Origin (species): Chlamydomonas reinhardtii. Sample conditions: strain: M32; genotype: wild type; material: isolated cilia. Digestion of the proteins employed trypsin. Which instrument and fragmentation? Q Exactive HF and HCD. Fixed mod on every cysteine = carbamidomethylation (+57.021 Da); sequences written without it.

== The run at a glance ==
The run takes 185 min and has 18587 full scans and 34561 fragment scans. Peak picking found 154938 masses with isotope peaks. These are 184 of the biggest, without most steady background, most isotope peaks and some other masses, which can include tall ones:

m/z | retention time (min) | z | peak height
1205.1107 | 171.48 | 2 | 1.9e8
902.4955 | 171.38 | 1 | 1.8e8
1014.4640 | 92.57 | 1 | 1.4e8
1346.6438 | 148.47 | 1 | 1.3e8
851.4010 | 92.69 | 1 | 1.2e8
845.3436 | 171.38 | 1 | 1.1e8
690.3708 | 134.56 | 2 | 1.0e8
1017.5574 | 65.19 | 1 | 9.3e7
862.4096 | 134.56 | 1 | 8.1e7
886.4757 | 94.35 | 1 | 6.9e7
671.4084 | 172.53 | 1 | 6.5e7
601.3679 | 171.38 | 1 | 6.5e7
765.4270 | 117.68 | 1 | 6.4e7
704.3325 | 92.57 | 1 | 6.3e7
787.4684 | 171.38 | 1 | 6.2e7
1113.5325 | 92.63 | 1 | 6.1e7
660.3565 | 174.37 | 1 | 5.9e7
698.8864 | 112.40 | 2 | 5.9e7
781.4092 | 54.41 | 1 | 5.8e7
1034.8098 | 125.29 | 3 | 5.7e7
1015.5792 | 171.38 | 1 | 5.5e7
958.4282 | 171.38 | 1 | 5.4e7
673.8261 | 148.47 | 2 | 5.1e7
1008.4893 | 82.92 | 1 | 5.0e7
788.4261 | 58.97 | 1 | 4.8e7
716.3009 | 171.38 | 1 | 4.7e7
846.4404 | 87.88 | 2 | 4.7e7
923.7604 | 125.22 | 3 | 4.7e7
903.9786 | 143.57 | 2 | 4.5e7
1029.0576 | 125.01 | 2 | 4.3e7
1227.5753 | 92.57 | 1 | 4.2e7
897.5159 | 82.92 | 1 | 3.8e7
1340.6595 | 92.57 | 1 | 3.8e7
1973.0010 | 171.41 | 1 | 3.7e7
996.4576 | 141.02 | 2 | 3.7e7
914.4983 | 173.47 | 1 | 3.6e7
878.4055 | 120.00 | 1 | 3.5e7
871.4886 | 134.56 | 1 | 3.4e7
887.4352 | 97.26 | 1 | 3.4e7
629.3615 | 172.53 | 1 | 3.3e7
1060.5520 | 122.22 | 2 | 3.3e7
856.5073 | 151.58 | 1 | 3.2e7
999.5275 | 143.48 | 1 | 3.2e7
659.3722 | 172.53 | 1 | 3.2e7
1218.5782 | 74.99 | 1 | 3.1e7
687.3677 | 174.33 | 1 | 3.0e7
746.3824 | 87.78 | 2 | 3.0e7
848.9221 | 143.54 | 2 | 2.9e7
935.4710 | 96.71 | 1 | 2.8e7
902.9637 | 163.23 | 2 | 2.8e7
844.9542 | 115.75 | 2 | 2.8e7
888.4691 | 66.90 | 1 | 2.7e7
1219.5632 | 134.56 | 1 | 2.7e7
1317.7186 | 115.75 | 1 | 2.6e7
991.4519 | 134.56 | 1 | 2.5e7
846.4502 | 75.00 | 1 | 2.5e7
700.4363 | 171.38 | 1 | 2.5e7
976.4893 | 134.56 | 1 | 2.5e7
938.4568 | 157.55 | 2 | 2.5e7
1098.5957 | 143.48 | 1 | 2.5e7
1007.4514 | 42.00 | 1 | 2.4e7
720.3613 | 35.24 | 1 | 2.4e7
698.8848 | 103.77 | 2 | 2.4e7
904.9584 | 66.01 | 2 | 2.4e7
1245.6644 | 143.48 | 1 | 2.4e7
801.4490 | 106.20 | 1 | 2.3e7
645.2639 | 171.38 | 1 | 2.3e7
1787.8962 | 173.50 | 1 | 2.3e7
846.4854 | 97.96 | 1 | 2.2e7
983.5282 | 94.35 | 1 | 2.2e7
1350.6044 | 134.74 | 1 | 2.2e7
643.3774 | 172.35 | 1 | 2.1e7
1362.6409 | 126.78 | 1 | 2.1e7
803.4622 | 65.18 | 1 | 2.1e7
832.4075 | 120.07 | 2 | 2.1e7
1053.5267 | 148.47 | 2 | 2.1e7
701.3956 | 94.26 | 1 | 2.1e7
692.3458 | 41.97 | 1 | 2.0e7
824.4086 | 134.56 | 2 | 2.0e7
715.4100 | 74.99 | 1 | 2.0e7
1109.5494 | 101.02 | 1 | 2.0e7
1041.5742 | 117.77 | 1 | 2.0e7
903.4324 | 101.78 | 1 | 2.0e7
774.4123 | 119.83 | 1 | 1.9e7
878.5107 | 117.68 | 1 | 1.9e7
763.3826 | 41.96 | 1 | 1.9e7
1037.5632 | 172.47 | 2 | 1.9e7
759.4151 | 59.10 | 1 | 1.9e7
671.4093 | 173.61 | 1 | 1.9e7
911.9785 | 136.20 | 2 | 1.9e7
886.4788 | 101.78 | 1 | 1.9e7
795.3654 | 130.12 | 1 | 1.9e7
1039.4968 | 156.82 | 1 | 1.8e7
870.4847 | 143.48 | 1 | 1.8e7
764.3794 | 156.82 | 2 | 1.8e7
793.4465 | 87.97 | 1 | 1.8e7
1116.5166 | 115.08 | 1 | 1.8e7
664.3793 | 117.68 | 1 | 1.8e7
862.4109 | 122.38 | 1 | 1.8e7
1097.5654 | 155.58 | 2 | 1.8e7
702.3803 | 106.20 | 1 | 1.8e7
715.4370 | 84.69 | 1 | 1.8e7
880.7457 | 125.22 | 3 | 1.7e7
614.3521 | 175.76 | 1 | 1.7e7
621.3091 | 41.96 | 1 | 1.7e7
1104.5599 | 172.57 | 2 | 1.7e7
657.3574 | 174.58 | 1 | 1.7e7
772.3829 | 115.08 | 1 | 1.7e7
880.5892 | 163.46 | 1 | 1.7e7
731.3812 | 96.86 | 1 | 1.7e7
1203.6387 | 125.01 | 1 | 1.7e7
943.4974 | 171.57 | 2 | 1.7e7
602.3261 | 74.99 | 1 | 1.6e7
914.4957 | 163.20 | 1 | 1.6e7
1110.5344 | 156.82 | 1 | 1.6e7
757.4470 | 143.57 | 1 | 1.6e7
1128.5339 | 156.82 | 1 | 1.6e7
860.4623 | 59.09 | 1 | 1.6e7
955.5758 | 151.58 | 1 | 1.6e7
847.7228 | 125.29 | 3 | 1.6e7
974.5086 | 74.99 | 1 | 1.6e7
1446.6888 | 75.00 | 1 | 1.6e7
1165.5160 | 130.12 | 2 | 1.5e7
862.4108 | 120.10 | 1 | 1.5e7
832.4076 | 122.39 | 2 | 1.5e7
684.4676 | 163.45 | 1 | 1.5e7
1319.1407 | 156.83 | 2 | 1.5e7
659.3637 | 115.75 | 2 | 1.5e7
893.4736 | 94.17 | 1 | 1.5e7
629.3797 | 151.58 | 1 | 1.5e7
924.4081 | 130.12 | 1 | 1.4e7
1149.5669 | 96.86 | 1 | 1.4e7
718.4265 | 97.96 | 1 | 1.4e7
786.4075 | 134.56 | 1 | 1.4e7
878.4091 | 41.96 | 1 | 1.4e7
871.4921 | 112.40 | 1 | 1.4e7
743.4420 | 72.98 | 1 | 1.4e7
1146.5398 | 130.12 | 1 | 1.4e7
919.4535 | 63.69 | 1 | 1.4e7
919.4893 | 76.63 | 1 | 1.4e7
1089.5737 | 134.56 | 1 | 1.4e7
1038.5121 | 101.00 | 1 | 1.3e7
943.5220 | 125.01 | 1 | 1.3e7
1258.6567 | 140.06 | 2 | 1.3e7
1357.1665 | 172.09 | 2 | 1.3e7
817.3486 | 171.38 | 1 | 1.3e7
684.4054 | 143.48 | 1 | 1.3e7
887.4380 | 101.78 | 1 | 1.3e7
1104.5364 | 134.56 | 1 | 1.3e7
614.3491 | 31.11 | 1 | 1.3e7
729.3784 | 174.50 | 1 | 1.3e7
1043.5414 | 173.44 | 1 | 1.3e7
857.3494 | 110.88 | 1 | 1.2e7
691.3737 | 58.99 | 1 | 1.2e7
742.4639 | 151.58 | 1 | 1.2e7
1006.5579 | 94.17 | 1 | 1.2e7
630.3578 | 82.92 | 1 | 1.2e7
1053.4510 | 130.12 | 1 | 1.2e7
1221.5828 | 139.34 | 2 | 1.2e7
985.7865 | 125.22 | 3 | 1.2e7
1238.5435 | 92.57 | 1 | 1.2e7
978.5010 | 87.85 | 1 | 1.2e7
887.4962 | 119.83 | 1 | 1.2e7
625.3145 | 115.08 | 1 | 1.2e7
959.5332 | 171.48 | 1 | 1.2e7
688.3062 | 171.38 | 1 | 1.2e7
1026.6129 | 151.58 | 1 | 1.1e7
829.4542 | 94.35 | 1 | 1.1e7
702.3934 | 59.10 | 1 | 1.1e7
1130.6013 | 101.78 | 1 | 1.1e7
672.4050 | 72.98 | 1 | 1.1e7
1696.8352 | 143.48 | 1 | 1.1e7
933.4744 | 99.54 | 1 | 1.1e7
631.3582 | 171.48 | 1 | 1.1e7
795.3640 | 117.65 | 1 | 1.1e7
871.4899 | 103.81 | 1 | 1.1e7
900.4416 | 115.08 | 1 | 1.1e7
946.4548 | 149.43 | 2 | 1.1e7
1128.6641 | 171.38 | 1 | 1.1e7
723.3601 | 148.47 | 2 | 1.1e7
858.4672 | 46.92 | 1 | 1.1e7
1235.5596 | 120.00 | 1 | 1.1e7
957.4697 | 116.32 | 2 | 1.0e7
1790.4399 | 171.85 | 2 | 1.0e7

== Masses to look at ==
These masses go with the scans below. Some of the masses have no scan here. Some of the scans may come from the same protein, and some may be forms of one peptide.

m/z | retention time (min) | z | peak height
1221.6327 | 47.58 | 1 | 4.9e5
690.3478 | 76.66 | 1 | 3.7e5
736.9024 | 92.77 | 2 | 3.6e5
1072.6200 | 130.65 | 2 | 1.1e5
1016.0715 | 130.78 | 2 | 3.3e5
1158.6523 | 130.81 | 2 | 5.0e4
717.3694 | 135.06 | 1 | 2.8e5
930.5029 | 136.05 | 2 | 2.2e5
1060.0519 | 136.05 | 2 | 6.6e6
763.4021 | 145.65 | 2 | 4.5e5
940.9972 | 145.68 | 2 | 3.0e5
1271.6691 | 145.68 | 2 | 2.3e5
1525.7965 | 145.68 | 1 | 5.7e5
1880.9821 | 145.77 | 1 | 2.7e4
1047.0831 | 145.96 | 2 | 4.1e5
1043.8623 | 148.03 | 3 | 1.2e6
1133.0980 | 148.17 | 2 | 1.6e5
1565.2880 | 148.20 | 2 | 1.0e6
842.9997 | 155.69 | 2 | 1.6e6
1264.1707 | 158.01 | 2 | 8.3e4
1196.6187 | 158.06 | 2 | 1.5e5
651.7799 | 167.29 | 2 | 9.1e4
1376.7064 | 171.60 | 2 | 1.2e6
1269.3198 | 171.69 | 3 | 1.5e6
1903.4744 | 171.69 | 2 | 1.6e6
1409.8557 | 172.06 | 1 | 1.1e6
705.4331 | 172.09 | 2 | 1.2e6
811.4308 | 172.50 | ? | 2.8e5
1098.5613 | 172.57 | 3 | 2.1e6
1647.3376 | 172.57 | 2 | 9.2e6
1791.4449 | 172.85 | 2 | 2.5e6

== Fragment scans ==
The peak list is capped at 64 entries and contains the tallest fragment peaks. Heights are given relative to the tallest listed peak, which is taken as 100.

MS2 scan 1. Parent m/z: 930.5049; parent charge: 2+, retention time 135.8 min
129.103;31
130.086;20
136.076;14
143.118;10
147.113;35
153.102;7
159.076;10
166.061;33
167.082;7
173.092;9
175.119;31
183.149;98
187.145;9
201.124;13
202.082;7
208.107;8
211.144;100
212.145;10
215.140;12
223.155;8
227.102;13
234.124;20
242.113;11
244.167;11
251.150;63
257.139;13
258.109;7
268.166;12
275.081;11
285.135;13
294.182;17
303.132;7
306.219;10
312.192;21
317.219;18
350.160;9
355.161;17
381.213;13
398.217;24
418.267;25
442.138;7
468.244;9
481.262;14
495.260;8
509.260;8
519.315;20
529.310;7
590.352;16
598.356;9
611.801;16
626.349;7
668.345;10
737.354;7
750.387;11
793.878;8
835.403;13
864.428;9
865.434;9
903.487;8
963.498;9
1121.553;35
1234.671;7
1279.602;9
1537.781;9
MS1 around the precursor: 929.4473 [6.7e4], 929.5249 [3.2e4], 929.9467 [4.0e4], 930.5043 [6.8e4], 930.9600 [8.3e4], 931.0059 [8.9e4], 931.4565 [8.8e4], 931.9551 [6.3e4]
Fragment ions: b2 = 211.144; a2 = 183.149; y11 = 1121.553; y1 = 147.113; y1-H2O = 129.103; y4 = 418.267; int. PLT = 312.192; y5 = 519.315; y1-NH3 = 130.086; y3 = 317.219; int. PLT-H2O = 294.182; y6 = 590.352; y7 = 750.387; b3-H2O = 306.219; y9 = 963.498; y8 isotope = 865.434; a6 = 598.356; y8 = 864.428; b6 = 626.349; int. TSN = 303.132
Top hit: LPLTSNLGTVNCATTGIK, 98%

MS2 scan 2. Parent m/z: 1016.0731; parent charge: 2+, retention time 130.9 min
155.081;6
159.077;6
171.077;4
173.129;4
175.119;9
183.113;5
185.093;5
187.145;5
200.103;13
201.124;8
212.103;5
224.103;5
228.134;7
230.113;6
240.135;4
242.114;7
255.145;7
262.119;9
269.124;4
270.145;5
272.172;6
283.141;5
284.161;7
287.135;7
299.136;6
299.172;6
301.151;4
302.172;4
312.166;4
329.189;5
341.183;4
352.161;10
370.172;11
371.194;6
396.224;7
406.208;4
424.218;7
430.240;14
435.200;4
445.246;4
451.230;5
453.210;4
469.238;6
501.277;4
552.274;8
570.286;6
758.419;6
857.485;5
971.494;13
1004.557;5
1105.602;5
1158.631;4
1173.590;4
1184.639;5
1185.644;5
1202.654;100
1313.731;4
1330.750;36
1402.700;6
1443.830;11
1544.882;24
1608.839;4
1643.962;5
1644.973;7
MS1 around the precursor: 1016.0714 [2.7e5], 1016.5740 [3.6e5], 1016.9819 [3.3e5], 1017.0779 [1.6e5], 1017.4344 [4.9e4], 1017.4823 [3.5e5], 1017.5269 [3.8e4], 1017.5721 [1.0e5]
Fragment ions: y12 = 1202.654; y13 = 1330.750; y15 = 1544.882; y4 = 430.240; b3 = 200.103; y14 = 1443.830; b5-H2O = 370.172; y1 = 175.119; int. TV = 201.124; b4 = 287.135; int. TVT-H2O = 284.161; y2-NH3 = 255.145; y16 isotope = 1644.973; y2 = 272.172; y8 = 758.419; int. GP = 155.081; b7-H2O = 570.286; int. AS = 159.077; b6-H2O = 469.238; int. AAS = 230.113; y9 = 857.485; y10 = 1004.557; y11 = 1105.602; y3 = 329.189; int. TV-H2O = 183.113; int. AAS-H2O = 212.103; y16 = 1643.962; y12-H2O isotope = 1185.644; y12-H2O = 1184.639; int. PTFV = 445.246; y13-NH3 = 1313.731; b4-H2O = 269.124; int. TV-CO = 173.129; y5 = 501.277; y3-NH3 = 312.166; int. TVT = 302.172
Top hit: GAASTVTIKPTFVSAVATGPR, 99%

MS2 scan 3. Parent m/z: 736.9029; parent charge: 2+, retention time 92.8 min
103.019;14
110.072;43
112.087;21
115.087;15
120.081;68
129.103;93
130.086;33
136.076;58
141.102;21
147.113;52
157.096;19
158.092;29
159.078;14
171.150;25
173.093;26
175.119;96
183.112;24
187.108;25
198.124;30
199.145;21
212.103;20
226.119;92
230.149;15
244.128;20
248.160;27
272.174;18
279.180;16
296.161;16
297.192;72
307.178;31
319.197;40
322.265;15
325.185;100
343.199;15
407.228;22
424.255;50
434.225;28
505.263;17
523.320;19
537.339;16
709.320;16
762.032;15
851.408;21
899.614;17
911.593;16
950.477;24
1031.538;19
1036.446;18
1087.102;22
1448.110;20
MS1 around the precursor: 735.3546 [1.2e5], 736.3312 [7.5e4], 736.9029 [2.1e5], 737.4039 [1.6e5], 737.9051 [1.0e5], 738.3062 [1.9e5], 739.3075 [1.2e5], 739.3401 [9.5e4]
Fragment ions: no ion series assigned
Top hit: not identified

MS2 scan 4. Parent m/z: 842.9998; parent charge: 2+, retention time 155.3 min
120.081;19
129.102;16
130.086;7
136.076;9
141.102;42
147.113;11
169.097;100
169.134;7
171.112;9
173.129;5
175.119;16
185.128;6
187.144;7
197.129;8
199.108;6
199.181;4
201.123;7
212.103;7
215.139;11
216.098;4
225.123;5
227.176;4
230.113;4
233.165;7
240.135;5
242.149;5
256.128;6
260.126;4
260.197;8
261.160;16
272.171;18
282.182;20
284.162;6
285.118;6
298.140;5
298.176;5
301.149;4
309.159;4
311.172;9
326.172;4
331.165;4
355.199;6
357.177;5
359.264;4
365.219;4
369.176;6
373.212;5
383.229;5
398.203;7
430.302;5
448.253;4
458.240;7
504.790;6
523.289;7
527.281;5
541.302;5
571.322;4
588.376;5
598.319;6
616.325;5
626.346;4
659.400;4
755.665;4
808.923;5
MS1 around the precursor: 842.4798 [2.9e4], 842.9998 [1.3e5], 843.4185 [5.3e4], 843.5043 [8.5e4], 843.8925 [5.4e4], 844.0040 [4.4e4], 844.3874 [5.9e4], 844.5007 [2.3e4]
Fragment ions: b2 = 169.097; a2 = 141.102; b3 = 282.182; y1-H2O = 129.102; y1 = 147.113; y2 = 260.197; b6-H2O = 523.289; int. ASA-H2O = 212.103; y1-NH3 = 130.086; b6 = 541.302; int. AVA = 242.149; b4 = 383.229; y4 = 430.302; y6 = 588.376; b4-H2O = 365.219; y3 = 359.264; int. ASAA = 301.149; int. ASA = 230.113; int. TSA = 260.126
Top hit: PAITSAVATTIASAAVIK, 99%

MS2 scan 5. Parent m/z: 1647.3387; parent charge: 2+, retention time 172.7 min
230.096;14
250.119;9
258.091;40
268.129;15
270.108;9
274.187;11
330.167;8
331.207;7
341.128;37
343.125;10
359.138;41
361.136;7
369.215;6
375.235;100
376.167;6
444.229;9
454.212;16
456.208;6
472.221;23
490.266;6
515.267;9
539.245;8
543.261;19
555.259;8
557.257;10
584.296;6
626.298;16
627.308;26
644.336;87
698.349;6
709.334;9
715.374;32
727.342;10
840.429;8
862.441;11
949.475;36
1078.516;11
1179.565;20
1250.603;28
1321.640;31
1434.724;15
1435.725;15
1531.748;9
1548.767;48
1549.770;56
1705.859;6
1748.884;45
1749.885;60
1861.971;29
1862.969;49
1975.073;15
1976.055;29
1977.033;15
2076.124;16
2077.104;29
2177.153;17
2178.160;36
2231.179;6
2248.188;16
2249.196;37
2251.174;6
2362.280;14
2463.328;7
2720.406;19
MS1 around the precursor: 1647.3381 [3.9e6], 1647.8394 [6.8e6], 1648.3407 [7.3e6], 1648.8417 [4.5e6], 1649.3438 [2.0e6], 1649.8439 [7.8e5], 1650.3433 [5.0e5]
Fragment ions: y3 = 375.235; y6 = 644.336; y17 isotope = 1749.885; y15 isotope = 1549.770; y18 isotope = 1862.969; y15 = 1548.767; y17 = 1748.884; int. TPC = 359.138; int. PC = 258.091; y22 isotope = 2249.196; int. TPC-H2O = 341.128; y21 isotope = 2178.160; y9 = 949.475; y7 = 715.374; y13 = 1321.640; y18 = 1861.971; y12 = 1250.603; y6-NH3 = 627.308; int. PCTL = 472.221; y11 = 1179.565; int. PCTLA = 543.261; y21 = 2177.153; y22 = 2248.188; y14 isotope = 1435.725; y14 = 1434.724; int. PC-CO = 230.096; y10 = 1078.516; y8 = 862.441; y2 = 274.187; b6-H2O = 557.257; y15-NH3 = 1531.748; int. PGD = 270.108; b3 = 330.167; int. DSGT = 361.136; y7-NH3 = 698.349; y4 = 490.266; b5-H2O = 456.208
Top hit: TLDSGTPCTLATTLLTVNLAATESFAPGDTVR, 99%

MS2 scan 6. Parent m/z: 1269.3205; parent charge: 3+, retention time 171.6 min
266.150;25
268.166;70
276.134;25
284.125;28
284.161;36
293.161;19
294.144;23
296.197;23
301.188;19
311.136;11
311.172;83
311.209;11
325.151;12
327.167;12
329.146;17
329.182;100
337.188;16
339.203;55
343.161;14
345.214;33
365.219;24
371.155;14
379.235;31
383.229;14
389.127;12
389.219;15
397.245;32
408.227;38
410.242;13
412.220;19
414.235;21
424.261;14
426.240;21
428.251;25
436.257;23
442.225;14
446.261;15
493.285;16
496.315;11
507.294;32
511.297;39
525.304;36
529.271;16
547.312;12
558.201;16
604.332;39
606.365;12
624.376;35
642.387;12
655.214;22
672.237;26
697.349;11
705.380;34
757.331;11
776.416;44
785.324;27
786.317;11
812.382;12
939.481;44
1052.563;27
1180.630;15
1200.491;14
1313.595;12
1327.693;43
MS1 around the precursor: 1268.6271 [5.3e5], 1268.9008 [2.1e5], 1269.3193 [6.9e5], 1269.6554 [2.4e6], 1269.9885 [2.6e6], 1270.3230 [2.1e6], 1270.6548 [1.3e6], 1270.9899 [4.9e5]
Fragment ions: b3 = 329.182; b3-H2O = 311.172; int. PVA = 268.166; int. PVAA = 339.203; y9 = 939.481; y8 = 776.416; y12 = 1327.693; y6 = 604.332; b5-H2O = 511.297; int. SVP = 284.161; int. PVAASV = 525.304; b6-H2O = 624.376; y7 = 705.380; y3 = 345.214; int. PAD = 284.125; y10 = 1052.563; b4 = 428.251; int. SVP-H2O = 266.150; a3 = 301.188; int. PSSG = 329.146; int. PADCN = 558.201; y11 = 1180.630; int. IFQ = 389.219; y4 = 446.261; int. SPAD = 371.155; b4-H2O = 410.242; y5 = 547.312; int. CNN = 389.127; b6 = 642.387
Top hit: SLQVTLPVAASVPSSGLSPADCNNIFQLYATGTTTPK, 90%

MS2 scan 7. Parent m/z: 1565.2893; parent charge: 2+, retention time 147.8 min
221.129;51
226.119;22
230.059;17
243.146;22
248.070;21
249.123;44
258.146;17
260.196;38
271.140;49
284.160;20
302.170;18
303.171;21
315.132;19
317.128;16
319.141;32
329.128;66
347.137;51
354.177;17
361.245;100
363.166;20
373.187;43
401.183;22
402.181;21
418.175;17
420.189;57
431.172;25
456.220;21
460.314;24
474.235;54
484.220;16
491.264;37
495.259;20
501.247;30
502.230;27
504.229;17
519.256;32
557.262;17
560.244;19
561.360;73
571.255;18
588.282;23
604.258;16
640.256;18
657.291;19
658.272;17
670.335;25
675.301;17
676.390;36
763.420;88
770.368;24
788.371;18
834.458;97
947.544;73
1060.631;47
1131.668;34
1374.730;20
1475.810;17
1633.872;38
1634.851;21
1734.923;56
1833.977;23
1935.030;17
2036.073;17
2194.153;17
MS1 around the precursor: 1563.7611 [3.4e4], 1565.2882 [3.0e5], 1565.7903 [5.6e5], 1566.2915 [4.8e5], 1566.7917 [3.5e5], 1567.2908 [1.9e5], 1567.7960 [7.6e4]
Fragment ions: y3 = 361.245; y8 = 834.458; y7 = 763.420; y5 = 561.360; y9 = 947.544; int. VCS-H2O = 329.128; b4 = 420.189; y17 = 1734.923; a2 = 221.129; int. VCS = 347.137; int. NGV = 271.140; y10 = 1060.631; b2 = 249.123; y16 = 1633.872; y2 = 260.196; a5 = 491.264; y6 = 676.390; y11 = 1131.668; int. FNG = 319.141; b5 = 519.256; b5-H2O = 501.247; b5-NH3 = 502.230; int. NGVC = 431.172; y4 = 460.314; y18 = 1833.977; b4-H2O = 402.181; int. CS = 248.070; y13 = 1374.730; b3 = 363.166; int. TTV-H2O = 284.160; int. NEA = 315.132; int. TTV = 302.170; y22 = 2194.153; y19 = 1935.030; y14 = 1475.810; y20 = 2036.073; int. CS-H2O = 230.059; int. CSVA = 418.175; int. SVA = 258.146; int. GVC = 317.128
Top hit: TFNGVCSVASATTVTGTTNEALLASDTVTLK, 99%

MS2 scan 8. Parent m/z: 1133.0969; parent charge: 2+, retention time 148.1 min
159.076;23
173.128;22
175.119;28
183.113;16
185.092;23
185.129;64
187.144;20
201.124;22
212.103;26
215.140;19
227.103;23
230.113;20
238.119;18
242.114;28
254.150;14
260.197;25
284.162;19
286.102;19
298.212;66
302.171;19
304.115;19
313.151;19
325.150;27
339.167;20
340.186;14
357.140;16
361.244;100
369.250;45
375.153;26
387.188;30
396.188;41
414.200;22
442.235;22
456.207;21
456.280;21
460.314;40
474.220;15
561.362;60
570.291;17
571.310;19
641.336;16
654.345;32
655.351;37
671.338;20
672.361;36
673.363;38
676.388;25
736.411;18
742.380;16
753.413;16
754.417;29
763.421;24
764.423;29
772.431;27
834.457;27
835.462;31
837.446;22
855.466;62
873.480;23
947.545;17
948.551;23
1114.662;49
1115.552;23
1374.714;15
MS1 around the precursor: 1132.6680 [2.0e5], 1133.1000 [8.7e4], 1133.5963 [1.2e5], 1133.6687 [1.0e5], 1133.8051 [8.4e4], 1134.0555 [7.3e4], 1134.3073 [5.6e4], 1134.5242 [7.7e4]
Compared with scan 7, this peptide measures about 864.38 Da lighter. The two peak together, so the shorter may have broken off the longer in the ion source. Recurring here: that scan's y2, y3, y4, y5, y6, y7, y8 and y9.
Fragment ions: y3 = 361.244; int. ALL = 298.212; y5 = 561.362; int. ALLA = 369.250; y4 = 460.314; int. LASD = 387.188; y8 = 834.457; b3-H2O = 212.103; int. ASDT = 375.153; y2 = 260.197; y6 = 676.388; y7 = 763.421; b2 = 159.076; b5-H2O = 414.200; b8-H2O = 671.338; b3 = 230.113; int. SDT = 304.115; int. SDT-H2O = 286.102; b4-H2O = 313.151; int. TTV = 302.171; int. TTV-H2O = 284.162; y9 = 947.545
Top hit: ASATTVTGTTNEALLASDTVTLK, 90%

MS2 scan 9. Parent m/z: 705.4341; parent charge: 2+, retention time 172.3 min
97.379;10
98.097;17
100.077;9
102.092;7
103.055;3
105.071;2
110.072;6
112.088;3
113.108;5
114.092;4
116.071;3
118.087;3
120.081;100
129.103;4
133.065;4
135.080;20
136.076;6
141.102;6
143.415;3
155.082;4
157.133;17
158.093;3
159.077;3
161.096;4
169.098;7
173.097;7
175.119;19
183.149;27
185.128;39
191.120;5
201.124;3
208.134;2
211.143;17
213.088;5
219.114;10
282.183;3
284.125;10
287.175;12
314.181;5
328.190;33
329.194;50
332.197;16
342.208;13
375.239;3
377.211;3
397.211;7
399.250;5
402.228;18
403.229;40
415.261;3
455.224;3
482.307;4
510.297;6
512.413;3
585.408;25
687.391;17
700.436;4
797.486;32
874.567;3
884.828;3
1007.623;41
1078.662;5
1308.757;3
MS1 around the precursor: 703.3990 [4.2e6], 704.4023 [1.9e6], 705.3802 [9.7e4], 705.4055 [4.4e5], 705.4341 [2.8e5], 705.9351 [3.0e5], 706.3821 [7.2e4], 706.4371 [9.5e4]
Fragment ions: immonium F = 120.081; y9 = 1007.623; b4 = 403.229; b2 = 185.128; y7 = 797.486; int. PL-CO = 183.149; y5 = 585.408; y1 = 175.119; a2 = 157.133; int. PL = 211.143; b3 = 332.197; y6-NH3^2 = 342.208; int. PDA = 284.125; int. AF = 219.114; int. AP = 169.098; int. LPDA = 397.211; int. AP-CO = 141.102; y7^2 = 399.250; y10 = 1078.662; int. AF-CO = 191.120; int. PD = 213.088; y6 = 700.436; immonium R-NH3 = 112.088; int. APL = 282.183; a4 = 375.239; y1-NH3 = 158.093
Top hit: LAFAPLPDALLIR, 99%

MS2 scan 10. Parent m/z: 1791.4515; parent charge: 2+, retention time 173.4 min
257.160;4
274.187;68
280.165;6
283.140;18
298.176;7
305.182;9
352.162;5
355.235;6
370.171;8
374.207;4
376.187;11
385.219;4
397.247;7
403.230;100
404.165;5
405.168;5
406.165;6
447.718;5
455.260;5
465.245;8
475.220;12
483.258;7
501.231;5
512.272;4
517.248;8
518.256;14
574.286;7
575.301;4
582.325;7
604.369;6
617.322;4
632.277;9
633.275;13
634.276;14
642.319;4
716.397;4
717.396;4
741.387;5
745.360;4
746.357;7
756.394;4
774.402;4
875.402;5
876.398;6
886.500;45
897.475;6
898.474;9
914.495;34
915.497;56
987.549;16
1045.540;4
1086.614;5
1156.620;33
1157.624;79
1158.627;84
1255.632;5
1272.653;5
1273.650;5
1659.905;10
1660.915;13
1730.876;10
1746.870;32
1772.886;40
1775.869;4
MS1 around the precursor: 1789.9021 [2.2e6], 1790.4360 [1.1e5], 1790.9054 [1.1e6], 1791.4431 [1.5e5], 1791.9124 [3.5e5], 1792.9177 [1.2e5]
Fragment ions: y9 = 886.500; y10 = 987.549; y16 isotope = 1660.915; y16 = 1659.905; y3 = 305.182; b3 = 355.235; y6 = 604.369; y11 = 1086.614
Top hit: LQLFGGSDNTGPLYVTGSIPVYDVVTPGQSIVSAK isolated at M+2, 55%

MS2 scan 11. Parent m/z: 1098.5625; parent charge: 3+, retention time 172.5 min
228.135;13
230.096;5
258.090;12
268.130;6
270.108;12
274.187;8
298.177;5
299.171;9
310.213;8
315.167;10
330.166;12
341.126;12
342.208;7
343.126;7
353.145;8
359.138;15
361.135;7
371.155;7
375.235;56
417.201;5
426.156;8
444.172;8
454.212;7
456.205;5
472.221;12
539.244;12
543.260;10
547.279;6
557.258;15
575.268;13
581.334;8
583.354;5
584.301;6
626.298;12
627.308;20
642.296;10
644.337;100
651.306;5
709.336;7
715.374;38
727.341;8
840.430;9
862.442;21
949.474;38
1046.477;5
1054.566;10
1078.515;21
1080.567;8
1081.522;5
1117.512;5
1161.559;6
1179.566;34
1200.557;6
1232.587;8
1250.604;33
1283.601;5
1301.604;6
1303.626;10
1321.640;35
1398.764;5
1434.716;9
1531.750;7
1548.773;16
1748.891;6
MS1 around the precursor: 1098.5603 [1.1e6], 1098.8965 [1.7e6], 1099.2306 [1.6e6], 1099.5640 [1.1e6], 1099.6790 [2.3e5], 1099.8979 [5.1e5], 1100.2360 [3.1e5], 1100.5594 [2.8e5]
The same neutral mass as scan 5, in a different charge state and at about the same time. Shared peaks include scan 5's y9, y10, y11, y12, y13, y14, y15 and y17.
Fragment ions: y6 = 644.337; y3 = 375.235; y7 = 715.374; y9 = 949.474; y13 = 1321.640; y11 = 1179.566; y12 = 1250.604; y8 = 862.442; y10 = 1078.515; y6-NH3 = 627.308; y15 = 1548.773; b6-H2O = 557.258; int. TPC = 359.138; b6 = 575.268; int. NL = 228.135; int. TPC-H2O = 341.126; int. PGD = 270.108; int. PC = 258.090; b3 = 330.166; int. PCTL = 472.221; int. PCTLA = 543.260; int. TVN = 315.167; y13-H2O = 1303.626; int. NLA = 299.171; y14 = 1434.716; y12-H2O = 1232.587; y2 = 274.187; y21-NH3^2 = 1080.567; int. PGDT = 371.155; int. DSGT = 361.135; y15-NH3 = 1531.750; y17 = 1748.891; y11-H2O = 1161.559; b13-H2O = 1301.604; y5 = 547.279; b12-H2O = 1200.557; b10 = 1046.477; b5-H2O = 456.205; b4 = 417.201; int. PC-CO = 230.096; b11 = 1117.512
Top hit: TLDSGTPCTLATTLLTVNLAATESFAPGDTVR, 99%

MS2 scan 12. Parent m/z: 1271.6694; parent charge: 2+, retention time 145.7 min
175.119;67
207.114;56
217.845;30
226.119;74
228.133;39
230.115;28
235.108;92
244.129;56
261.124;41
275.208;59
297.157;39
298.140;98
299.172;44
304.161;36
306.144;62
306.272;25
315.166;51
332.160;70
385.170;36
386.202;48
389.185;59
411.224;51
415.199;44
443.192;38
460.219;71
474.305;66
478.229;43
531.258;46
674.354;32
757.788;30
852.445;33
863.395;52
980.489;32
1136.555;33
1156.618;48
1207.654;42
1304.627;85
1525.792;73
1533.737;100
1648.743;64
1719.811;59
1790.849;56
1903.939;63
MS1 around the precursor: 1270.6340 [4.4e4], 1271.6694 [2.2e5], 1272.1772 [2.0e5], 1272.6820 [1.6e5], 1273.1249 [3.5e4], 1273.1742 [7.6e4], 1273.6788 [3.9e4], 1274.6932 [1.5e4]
Fragment ions: b2 = 235.108; int. AAT-H2O = 226.119; y14 = 1525.792; b5-H2O = 460.219; int. PAY = 332.160; b3 = 306.144; b4-H2O = 389.185; y2 = 275.208; a2 = 207.114; int. AAT = 244.129; int. AATA = 315.166; b6-H2O = 531.258; int. AIN = 299.172; b5 = 478.229; int. QPA = 297.157; y7 = 852.445; int. TGA = 230.115
Top hit: YAATAAINIQPAYLTGAYAIDDKK, 90%

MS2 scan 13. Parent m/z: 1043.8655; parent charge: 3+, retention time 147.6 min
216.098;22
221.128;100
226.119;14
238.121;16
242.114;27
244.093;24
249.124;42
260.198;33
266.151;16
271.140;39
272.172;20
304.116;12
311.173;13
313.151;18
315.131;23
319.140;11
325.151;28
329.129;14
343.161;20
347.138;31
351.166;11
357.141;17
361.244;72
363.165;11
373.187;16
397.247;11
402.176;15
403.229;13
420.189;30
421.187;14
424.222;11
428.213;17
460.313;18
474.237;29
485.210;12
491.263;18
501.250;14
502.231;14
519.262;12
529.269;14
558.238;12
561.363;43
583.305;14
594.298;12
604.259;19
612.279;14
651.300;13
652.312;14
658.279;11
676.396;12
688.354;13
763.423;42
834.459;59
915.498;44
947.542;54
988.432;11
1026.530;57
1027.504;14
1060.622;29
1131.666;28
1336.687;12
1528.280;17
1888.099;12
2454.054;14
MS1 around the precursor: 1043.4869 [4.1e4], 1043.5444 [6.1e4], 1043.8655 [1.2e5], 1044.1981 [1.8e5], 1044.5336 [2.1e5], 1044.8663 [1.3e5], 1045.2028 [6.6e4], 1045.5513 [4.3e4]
Same neutral mass as scan 7, at another charge and at about the same time. The peaks in common include that scan's y4, y5, y6, y7, y8, y9, y10 and y11.
Fragment ions: a2 = 221.128; y3 = 361.244; y8 = 834.459; y9 = 947.542; y5 = 561.363; y7 = 763.423; b2 = 249.124; int. NGV = 271.140; y2 = 260.198; int. VCS = 347.138; b4 = 420.189; y10 = 1060.622; y11 = 1131.666; int. NE = 244.093; int. NEA = 315.131; int. TN = 216.098; a5 = 491.263; y4 = 460.313; int. NEAL = 428.213; b4-H2O = 402.176; b5-NH3 = 502.231; b5-H2O = 501.250; int. VCS-H2O = 329.129; b5 = 519.262; int. SDT = 304.116; y6 = 676.396; b3 = 363.165; int. FNG = 319.140
Top hit: TFNGVCSVASATTVTGTTNEALLASDTVTLK, 90%

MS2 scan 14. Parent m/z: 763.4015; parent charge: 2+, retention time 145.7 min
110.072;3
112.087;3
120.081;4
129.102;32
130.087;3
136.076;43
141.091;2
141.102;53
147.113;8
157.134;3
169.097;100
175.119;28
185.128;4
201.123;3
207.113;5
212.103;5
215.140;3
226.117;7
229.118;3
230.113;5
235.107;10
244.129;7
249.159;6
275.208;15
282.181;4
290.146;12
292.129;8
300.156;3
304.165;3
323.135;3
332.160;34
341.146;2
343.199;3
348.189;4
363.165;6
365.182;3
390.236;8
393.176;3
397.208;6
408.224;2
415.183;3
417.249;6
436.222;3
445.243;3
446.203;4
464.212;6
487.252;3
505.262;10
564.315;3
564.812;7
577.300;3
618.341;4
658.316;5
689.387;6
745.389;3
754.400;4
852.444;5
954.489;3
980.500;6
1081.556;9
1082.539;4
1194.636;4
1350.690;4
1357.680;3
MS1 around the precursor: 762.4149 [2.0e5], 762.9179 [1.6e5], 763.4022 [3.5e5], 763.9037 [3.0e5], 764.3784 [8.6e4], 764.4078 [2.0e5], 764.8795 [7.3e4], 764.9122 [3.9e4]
Fragment ions: b2 = 169.097; a2 = 141.102; immonium Y = 136.076; b3 = 332.160; y1-H2O = 129.102; y2 = 275.208; y4 = 505.262; int. AY = 235.107; y10 = 1081.556; y1 = 147.113; y3 = 390.236; int. GAY = 292.129; int. DK = 244.129; int. GAYA = 363.165; y6 = 689.387; a4 = 417.249; y9 = 980.500; int. TGA-H2O = 212.103; int. AY-CO = 207.113; int. TGA = 230.113; y7 = 852.444; int. AYL = 348.189; y5 = 618.341; y11 = 1194.636; int. AI = 185.128; precursor-H2O^2 = 754.400; int. ID-CO = 201.123; int. TGAY = 393.176; int. LT = 215.140; int. LTGA = 343.199; b4 = 445.243; int. AI-CO = 157.134; a3 = 304.165; int. AIDD = 415.183; y1-NH3 = 130.087; int. ID = 229.118; y4-H2O = 487.252; int. AID = 300.156
Top hit: PAYLTGAYAIDDKK, 99%

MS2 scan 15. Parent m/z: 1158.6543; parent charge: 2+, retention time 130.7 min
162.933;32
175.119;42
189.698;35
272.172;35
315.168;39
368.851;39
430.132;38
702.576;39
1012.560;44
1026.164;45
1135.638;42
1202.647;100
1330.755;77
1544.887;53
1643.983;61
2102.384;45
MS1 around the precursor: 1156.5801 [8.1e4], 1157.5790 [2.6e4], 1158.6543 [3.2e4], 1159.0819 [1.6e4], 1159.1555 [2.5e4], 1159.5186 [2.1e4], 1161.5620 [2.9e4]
Against scan 2, this peptide measures about 285.16 Da heavier. Recurring here: that scan's y1, y2, y12, y13 and y15.
Fragment ions: y12 = 1202.647; y13 = 1330.755; y15 = 1544.887; y1 = 175.119; y2 = 272.172
Top hit: TAIGAASTVTIKPTFVSAVATGPR, 60%

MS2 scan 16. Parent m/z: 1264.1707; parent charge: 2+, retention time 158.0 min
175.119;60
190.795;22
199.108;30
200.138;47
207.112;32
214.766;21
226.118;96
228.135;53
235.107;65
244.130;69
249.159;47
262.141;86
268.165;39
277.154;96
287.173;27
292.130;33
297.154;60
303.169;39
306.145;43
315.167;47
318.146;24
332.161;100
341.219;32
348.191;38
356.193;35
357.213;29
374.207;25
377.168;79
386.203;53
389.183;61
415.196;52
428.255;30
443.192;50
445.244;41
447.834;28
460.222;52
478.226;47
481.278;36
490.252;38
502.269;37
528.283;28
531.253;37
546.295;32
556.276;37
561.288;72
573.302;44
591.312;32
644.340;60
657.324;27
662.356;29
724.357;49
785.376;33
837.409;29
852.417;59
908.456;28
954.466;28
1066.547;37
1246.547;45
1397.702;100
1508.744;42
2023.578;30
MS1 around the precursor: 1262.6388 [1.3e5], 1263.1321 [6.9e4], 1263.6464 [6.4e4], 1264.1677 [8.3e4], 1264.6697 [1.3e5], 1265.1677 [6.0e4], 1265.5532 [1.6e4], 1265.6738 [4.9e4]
Fragment ions: y13 = 1397.702; int. PAY = 332.161; b2 = 277.154; y2 = 262.141; y3 = 377.168; y5 = 561.288; y2-H2O = 244.130; b7-H2O = 644.340; y8 = 852.417; int. QPAY = 460.222; y6 = 724.357; a2 = 249.159; int. AATA = 315.167; b6-H2O = 573.302; int. YAA = 306.145; y14-NH3 = 1508.744; int. PAYL = 445.244; b3 = 348.191; y4 = 490.252; b5-H2O = 502.269; y10 = 1066.547; int. NIQ = 356.193; int. GAY = 292.130; int. INI = 341.219; int. PAYLT = 546.295; b6 = 591.312; b7 = 662.356; int. TAAI = 357.213
Top hit: IYAATAAINIQPAYLTGAYAIDDK, 99%

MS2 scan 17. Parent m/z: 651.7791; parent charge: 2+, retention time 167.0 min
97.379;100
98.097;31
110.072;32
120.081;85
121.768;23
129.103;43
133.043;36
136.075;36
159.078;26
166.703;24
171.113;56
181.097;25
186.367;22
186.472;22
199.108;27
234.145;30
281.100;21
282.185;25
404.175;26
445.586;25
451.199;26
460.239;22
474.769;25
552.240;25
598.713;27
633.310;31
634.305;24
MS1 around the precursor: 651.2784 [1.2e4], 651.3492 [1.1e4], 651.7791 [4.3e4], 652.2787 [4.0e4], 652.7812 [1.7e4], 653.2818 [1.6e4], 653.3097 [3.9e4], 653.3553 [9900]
Fragment ions: immonium F = 120.081; a2 = 171.113; y1-H2O = 129.103; immonium C(cam) = 133.043; y2 = 234.145; b2 = 199.108; y4 = 451.199; b2-H2O = 181.097; y5 = 552.240
Top hit: PTCTGSFTGCSK, 85%

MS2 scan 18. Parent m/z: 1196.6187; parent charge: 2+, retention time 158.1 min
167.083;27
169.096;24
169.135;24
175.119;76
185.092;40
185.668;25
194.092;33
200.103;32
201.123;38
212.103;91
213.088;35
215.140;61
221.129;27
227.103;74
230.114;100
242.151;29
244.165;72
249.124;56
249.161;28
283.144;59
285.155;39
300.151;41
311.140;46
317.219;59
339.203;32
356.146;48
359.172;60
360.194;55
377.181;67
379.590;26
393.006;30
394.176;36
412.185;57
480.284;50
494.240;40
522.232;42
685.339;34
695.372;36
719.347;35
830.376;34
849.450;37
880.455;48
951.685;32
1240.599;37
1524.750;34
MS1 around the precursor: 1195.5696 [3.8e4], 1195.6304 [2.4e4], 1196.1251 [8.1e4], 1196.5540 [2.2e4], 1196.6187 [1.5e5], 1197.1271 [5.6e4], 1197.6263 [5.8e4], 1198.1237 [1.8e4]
Fragment ions: b2 = 230.114; b2-H2O = 212.103; b3 = 377.181; b3-H2O = 359.172; y3 = 317.219; int. TFY = 412.185; y4 = 480.284; y8 = 880.455; b4-H2O = 522.232; int. AAAA = 285.155; b7-H2O = 849.450; y12 = 1240.599; int. TFY-H2O = 394.176; y6 = 695.372; b2-NH3 = 213.088; y16 = 1524.750
Top hit: QTFYLTLAAAAASTTNANTYAVK isolated at M+1, 90%

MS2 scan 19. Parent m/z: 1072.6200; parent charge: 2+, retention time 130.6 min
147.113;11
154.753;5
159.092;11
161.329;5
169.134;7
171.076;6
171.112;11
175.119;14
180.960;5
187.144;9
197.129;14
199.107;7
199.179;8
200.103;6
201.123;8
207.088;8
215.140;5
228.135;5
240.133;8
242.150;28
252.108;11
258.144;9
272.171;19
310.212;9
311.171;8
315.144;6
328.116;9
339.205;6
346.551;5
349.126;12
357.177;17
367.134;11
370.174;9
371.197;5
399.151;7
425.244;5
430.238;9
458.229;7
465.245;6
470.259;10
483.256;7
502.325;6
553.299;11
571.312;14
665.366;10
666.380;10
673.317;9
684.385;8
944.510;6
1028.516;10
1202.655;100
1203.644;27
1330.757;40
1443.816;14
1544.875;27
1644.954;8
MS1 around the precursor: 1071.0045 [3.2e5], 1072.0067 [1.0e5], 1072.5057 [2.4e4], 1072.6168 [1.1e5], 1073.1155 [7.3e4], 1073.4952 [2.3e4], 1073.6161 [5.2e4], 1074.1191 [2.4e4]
Compared with scan 2, the neutral mass is about 113.09 Da heavier. The peaks in common include scan 2's y1, y2, y4, y12, y13 and y14.
Fragment ions: y12 = 1202.655; y13 = 1330.757; b3 = 242.150; b16 = 1544.875; y2 = 272.171; y1 = 175.119; int. TI-H2O = 197.129; y14 = 1443.816; y11^2 = 553.299; b2 = 171.112; int. VSA = 258.144; int. TI-CO = 187.144; y4 = 430.238; int. VSA-H2O = 240.133; int. TV = 201.123; b6-H2O = 483.256; int. PT = 199.107; int. GAA = 200.103; int. TI = 215.140
Top hit: IGAASTVTIKPTFVSAVATGPR, 90%

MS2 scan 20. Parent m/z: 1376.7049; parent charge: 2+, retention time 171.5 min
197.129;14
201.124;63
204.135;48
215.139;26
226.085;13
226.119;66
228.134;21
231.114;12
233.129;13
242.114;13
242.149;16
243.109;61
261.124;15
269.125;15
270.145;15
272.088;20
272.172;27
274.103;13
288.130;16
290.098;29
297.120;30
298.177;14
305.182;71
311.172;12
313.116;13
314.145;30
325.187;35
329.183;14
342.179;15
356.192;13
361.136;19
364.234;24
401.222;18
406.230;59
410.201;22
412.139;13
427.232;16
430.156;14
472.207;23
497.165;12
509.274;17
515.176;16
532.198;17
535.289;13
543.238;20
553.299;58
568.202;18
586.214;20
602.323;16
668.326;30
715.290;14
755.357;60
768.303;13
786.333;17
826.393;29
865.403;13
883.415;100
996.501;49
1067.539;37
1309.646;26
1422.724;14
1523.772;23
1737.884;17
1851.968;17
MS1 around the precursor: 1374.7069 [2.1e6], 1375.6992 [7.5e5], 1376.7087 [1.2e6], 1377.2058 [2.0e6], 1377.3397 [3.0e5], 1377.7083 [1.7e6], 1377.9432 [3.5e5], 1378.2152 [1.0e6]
Fragment ions: y9 = 883.415; y3 = 305.182; b2 = 201.124; int. NQ = 243.109; y7 = 755.357; y4 = 406.230; y5 = 553.299; y10 = 996.501; y2 = 204.135; y11 = 1067.539; y6 = 668.326; int. NQA = 314.145; y8 = 826.393; int. SSD = 290.098; y13 = 1309.646; int. LT = 215.139; b5-H2O = 472.207; y15 = 1523.772; int. LN = 228.134; b6-H2O = 543.238; int. SSD-H2O = 272.088; int. SSDA = 361.136; b19-H2O = 1851.968; b9-NH3 = 786.333; int. ALG = 242.149; int. LNQA = 427.232; int. NGAV = 342.179; b3-H2O = 270.145; b8-NH3 = 715.290; int. LT-H2O = 197.129; int. TLN = 329.183; y14 = 1422.724; int. SDA = 274.103; int. LNQ = 356.192; y9-H2O = 865.403; y5-H2O = 535.289; int. TLN-H2O = 311.172
Top hit: SISSDANGAVLTLTLNQALGASDFTTGK, 99%

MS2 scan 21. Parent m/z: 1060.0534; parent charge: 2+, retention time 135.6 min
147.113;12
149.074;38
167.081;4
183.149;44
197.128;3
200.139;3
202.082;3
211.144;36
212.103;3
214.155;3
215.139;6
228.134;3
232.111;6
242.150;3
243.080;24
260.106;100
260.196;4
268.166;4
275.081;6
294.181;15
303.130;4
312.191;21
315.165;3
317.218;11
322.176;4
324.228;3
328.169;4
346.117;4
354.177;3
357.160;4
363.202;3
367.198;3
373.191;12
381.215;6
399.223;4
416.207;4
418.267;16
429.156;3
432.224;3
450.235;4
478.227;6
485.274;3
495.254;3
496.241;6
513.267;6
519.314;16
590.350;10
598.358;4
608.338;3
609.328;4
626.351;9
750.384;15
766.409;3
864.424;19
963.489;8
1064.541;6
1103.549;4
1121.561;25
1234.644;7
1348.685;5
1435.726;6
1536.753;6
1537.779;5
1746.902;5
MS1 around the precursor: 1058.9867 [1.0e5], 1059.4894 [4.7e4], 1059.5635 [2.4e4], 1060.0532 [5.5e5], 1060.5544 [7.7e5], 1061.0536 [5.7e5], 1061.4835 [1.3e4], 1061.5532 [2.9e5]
Relative to scan 1, this peptide measures about 259.10 Da heavier. The two peak together, so the shorter may have broken off the longer in the ion source. Recurring here: that scan's y3, y4, y5, y6, y7, y8, y9 and y11.
Fragment ions: b2 = 260.106; int. LP-CO = 183.149; int. LP = 211.144; y11 = 1121.561; b2-NH3 = 243.080; int. PLT = 312.191; y8 = 864.424; y5 = 519.314; y4 = 418.267; int. PLT-H2O = 294.181; y7 = 750.384; y1 = 147.113; b3 = 373.191; y3 = 317.218; y6 = 590.350; int. PLTSNL = 626.351; y9 = 963.489; y12 = 1234.644; a2 = 232.111; int. NC = 275.081; y14 = 1435.726; y10 = 1064.541; int. PLTSN = 513.267; int. LT = 215.139; y17 = 1746.902; y13 = 1348.685; int. TSN = 303.130; y11-H2O = 1103.549; int. NCA = 346.117; int. PLTS = 399.223; y2 = 260.196; int. QL-CO = 214.155; int. LPL = 324.228; int. SNL = 315.165; int. NL = 228.134; int. SN = 202.082; int. QL = 242.150; int. LT-H2O = 197.128; int. NL-CO = 200.139
Top hit: MQLPLTSNLGTVNCATTGIK, 99%

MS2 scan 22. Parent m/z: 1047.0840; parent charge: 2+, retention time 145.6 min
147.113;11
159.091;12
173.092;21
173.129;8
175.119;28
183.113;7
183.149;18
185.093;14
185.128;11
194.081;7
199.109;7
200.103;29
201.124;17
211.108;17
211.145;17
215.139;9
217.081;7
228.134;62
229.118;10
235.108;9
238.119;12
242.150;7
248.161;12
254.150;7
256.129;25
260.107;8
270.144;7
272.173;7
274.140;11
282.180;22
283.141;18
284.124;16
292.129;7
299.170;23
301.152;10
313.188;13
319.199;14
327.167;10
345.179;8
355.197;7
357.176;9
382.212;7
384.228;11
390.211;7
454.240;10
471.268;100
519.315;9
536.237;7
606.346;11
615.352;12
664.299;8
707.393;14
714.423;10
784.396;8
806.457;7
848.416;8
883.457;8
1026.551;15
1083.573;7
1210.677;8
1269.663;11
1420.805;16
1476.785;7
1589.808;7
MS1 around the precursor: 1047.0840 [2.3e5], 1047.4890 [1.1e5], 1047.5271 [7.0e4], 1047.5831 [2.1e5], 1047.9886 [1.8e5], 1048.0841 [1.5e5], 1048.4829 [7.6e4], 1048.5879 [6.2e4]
Fragment ions: b2 = 228.134; int. ATT-H2O = 256.129; b3 = 299.170; int. PIA = 282.180; int. QAT-H2O = 283.141; b2-NH3 = 211.108; y14 = 1420.805; y10 = 1026.551; y3 = 319.199; y7 = 707.393; y2 = 248.161; int. PIALGY = 615.352; y1 = 147.113; int. ATT = 274.140; y6 = 606.346; int. QAT = 301.152; y5 = 519.315; y12 = 1210.677; int. ATTA = 345.179; y8 = 806.457; int. ATP = 270.144; b4-H2O = 382.212; int. ALG = 242.150
Top hit: VQATTATPIALGYVTSSIATK, 99%

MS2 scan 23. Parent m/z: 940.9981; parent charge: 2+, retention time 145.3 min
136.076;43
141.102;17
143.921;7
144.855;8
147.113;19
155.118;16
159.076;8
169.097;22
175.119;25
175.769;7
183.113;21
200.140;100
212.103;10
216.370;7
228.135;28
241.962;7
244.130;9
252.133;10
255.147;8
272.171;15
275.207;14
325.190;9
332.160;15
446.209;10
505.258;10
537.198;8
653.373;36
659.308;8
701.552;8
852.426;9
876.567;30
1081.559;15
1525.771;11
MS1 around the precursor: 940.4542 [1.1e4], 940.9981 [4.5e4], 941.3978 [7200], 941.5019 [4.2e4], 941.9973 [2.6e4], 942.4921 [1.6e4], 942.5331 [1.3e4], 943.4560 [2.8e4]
Relative to scan 14, this peptide measures about 355.19 Da heavier. The peaks in common include that scan's y1, y2, y4 and y10.
Fragment ions: a2 = 200.140; immonium Y = 136.076; b2 = 228.135; int. PA = 169.097; y1 = 147.113; int. PA-CO = 141.102; int. PAY = 332.160; y10 = 1081.559; y2 = 275.207; y14 = 1525.771; y4 = 505.258; int. DK = 244.130; int. TG = 159.076
Top hit: NIQPAYLTGAYAIDDKK, 85%

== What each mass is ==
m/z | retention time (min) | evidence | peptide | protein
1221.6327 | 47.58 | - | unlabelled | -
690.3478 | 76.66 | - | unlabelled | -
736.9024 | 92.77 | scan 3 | unlabelled | -
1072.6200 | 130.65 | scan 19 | IGAASTVTIKPTFVSAVATGPR | Uncharacterized protein (A0A2K3DCH9)
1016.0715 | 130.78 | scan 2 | GAASTVTIKPTFVSAVATGPR | Uncharacterized protein (A0A2K3DCH9)
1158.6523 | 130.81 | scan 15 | TAIGAASTVTIKPTFVSAVATGPR (uncertain) | Uncharacterized protein (A0A2K3DCH9), if the peptide is right
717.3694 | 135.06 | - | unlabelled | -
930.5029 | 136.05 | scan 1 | LPLTSNLGTVNCATTGIK | Uncharacterized protein (A0A2K3DCH9)
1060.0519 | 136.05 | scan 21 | MQLPLTSNLGTVNCATTGIK | Uncharacterized protein (A0A2K3DCH9)
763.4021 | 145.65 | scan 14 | PAYLTGAYAIDDKK | Uncharacterized protein (A0A2K3DCH9)
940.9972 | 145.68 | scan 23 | NIQPAYLTGAYAIDDKK | Uncharacterized protein (A0A2K3DCH9)
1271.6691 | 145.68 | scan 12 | YAATAAINIQPAYLTGAYAIDDKK | Uncharacterized protein (A0A2K3DCH9)
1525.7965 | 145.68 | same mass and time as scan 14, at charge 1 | PAYLTGAYAIDDKK | Uncharacterized protein (A0A2K3DCH9)
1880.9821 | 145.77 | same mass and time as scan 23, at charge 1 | NIQPAYLTGAYAIDDKK | Uncharacterized protein (A0A2K3DCH9)
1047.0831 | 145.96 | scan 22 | VQATTATPIALGYVTSSIATK | Uncharacterized protein (A0A2K3DCH9)
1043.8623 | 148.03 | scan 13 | TFNGVCSVASATTVTGTTNEALLASDTVTLK | Uncharacterized protein (A0A2K3DCH9)
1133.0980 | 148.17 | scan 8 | ASATTVTGTTNEALLASDTVTLK | Uncharacterized protein (A0A2K3DCH9)
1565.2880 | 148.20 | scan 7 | TFNGVCSVASATTVTGTTNEALLASDTVTLK | Uncharacterized protein (A0A2K3DCH9)
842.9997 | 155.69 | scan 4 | PAITSAVATTIASAAVIK | Uncharacterized protein (A0A2K3DCH9)
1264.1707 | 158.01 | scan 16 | IYAATAAINIQPAYLTGAYAIDDK | Uncharacterized protein (A0A2K3DCH9)
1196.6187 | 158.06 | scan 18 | QTFYLTLAAAAASTTNANTYAVK isolated at M+1 | Uncharacterized protein (A0A2K3DCH9)
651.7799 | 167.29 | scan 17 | PTCTGSFTGCSK | Uncharacterized protein (A0A2K3DCH9)
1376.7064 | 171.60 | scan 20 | SISSDANGAVLTLTLNQALGASDFTTGK | Uncharacterized protein (A0A2K3DCH9)
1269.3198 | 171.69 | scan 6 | SLQVTLPVAASVPSSGLSPADCNNIFQLYATGTTTPK | Uncharacterized protein (A0A2K3DCH9)
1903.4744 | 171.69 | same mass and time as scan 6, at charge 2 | SLQVTLPVAASVPSSGLSPADCNNIFQLYATGTTTPK | Uncharacterized protein (A0A2K3DCH9)
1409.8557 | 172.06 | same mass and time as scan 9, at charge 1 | LAFAPLPDALLIR | Uncharacterized protein (A0A2K3DCH9)
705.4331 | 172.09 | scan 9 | LAFAPLPDALLIR | Uncharacterized protein (A0A2K3DCH9)
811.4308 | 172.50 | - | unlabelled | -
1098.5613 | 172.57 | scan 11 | TLDSGTPCTLATTLLTVNLAATESFAPGDTVR | Uncharacterized protein (A0A2K3DCH9)
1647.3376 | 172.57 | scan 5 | TLDSGTPCTLATTLLTVNLAATESFAPGDTVR | Uncharacterized protein (A0A2K3DCH9)
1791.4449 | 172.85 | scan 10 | LQLFGGSDNTGPLYVTGSIPVYDVVTPGQSIVSAK isolated at M+2 (uncertain) | Uncharacterized protein (A0A2K3DCH9), if the peptide is right

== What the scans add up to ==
- Scans 1, 2, 4, 5, 6, 7, 8, 9, 11, 12, 13, 14, 16, 17, 18, 19, 20, 21, 22 and 23: 18 peptides of Uncharacterized protein (CHLRE_09g392867v5, A0A2K3DCH9). These scans cover residues 1414-1445, 1465-1485, 1633-1663, 1677-1701, 1886-1907, 2132-2143, 2253-2289, 2304-2326, 2349-2399 and 2417-2444 of its 4389 residues. Scans 10 and 15 may belong here too.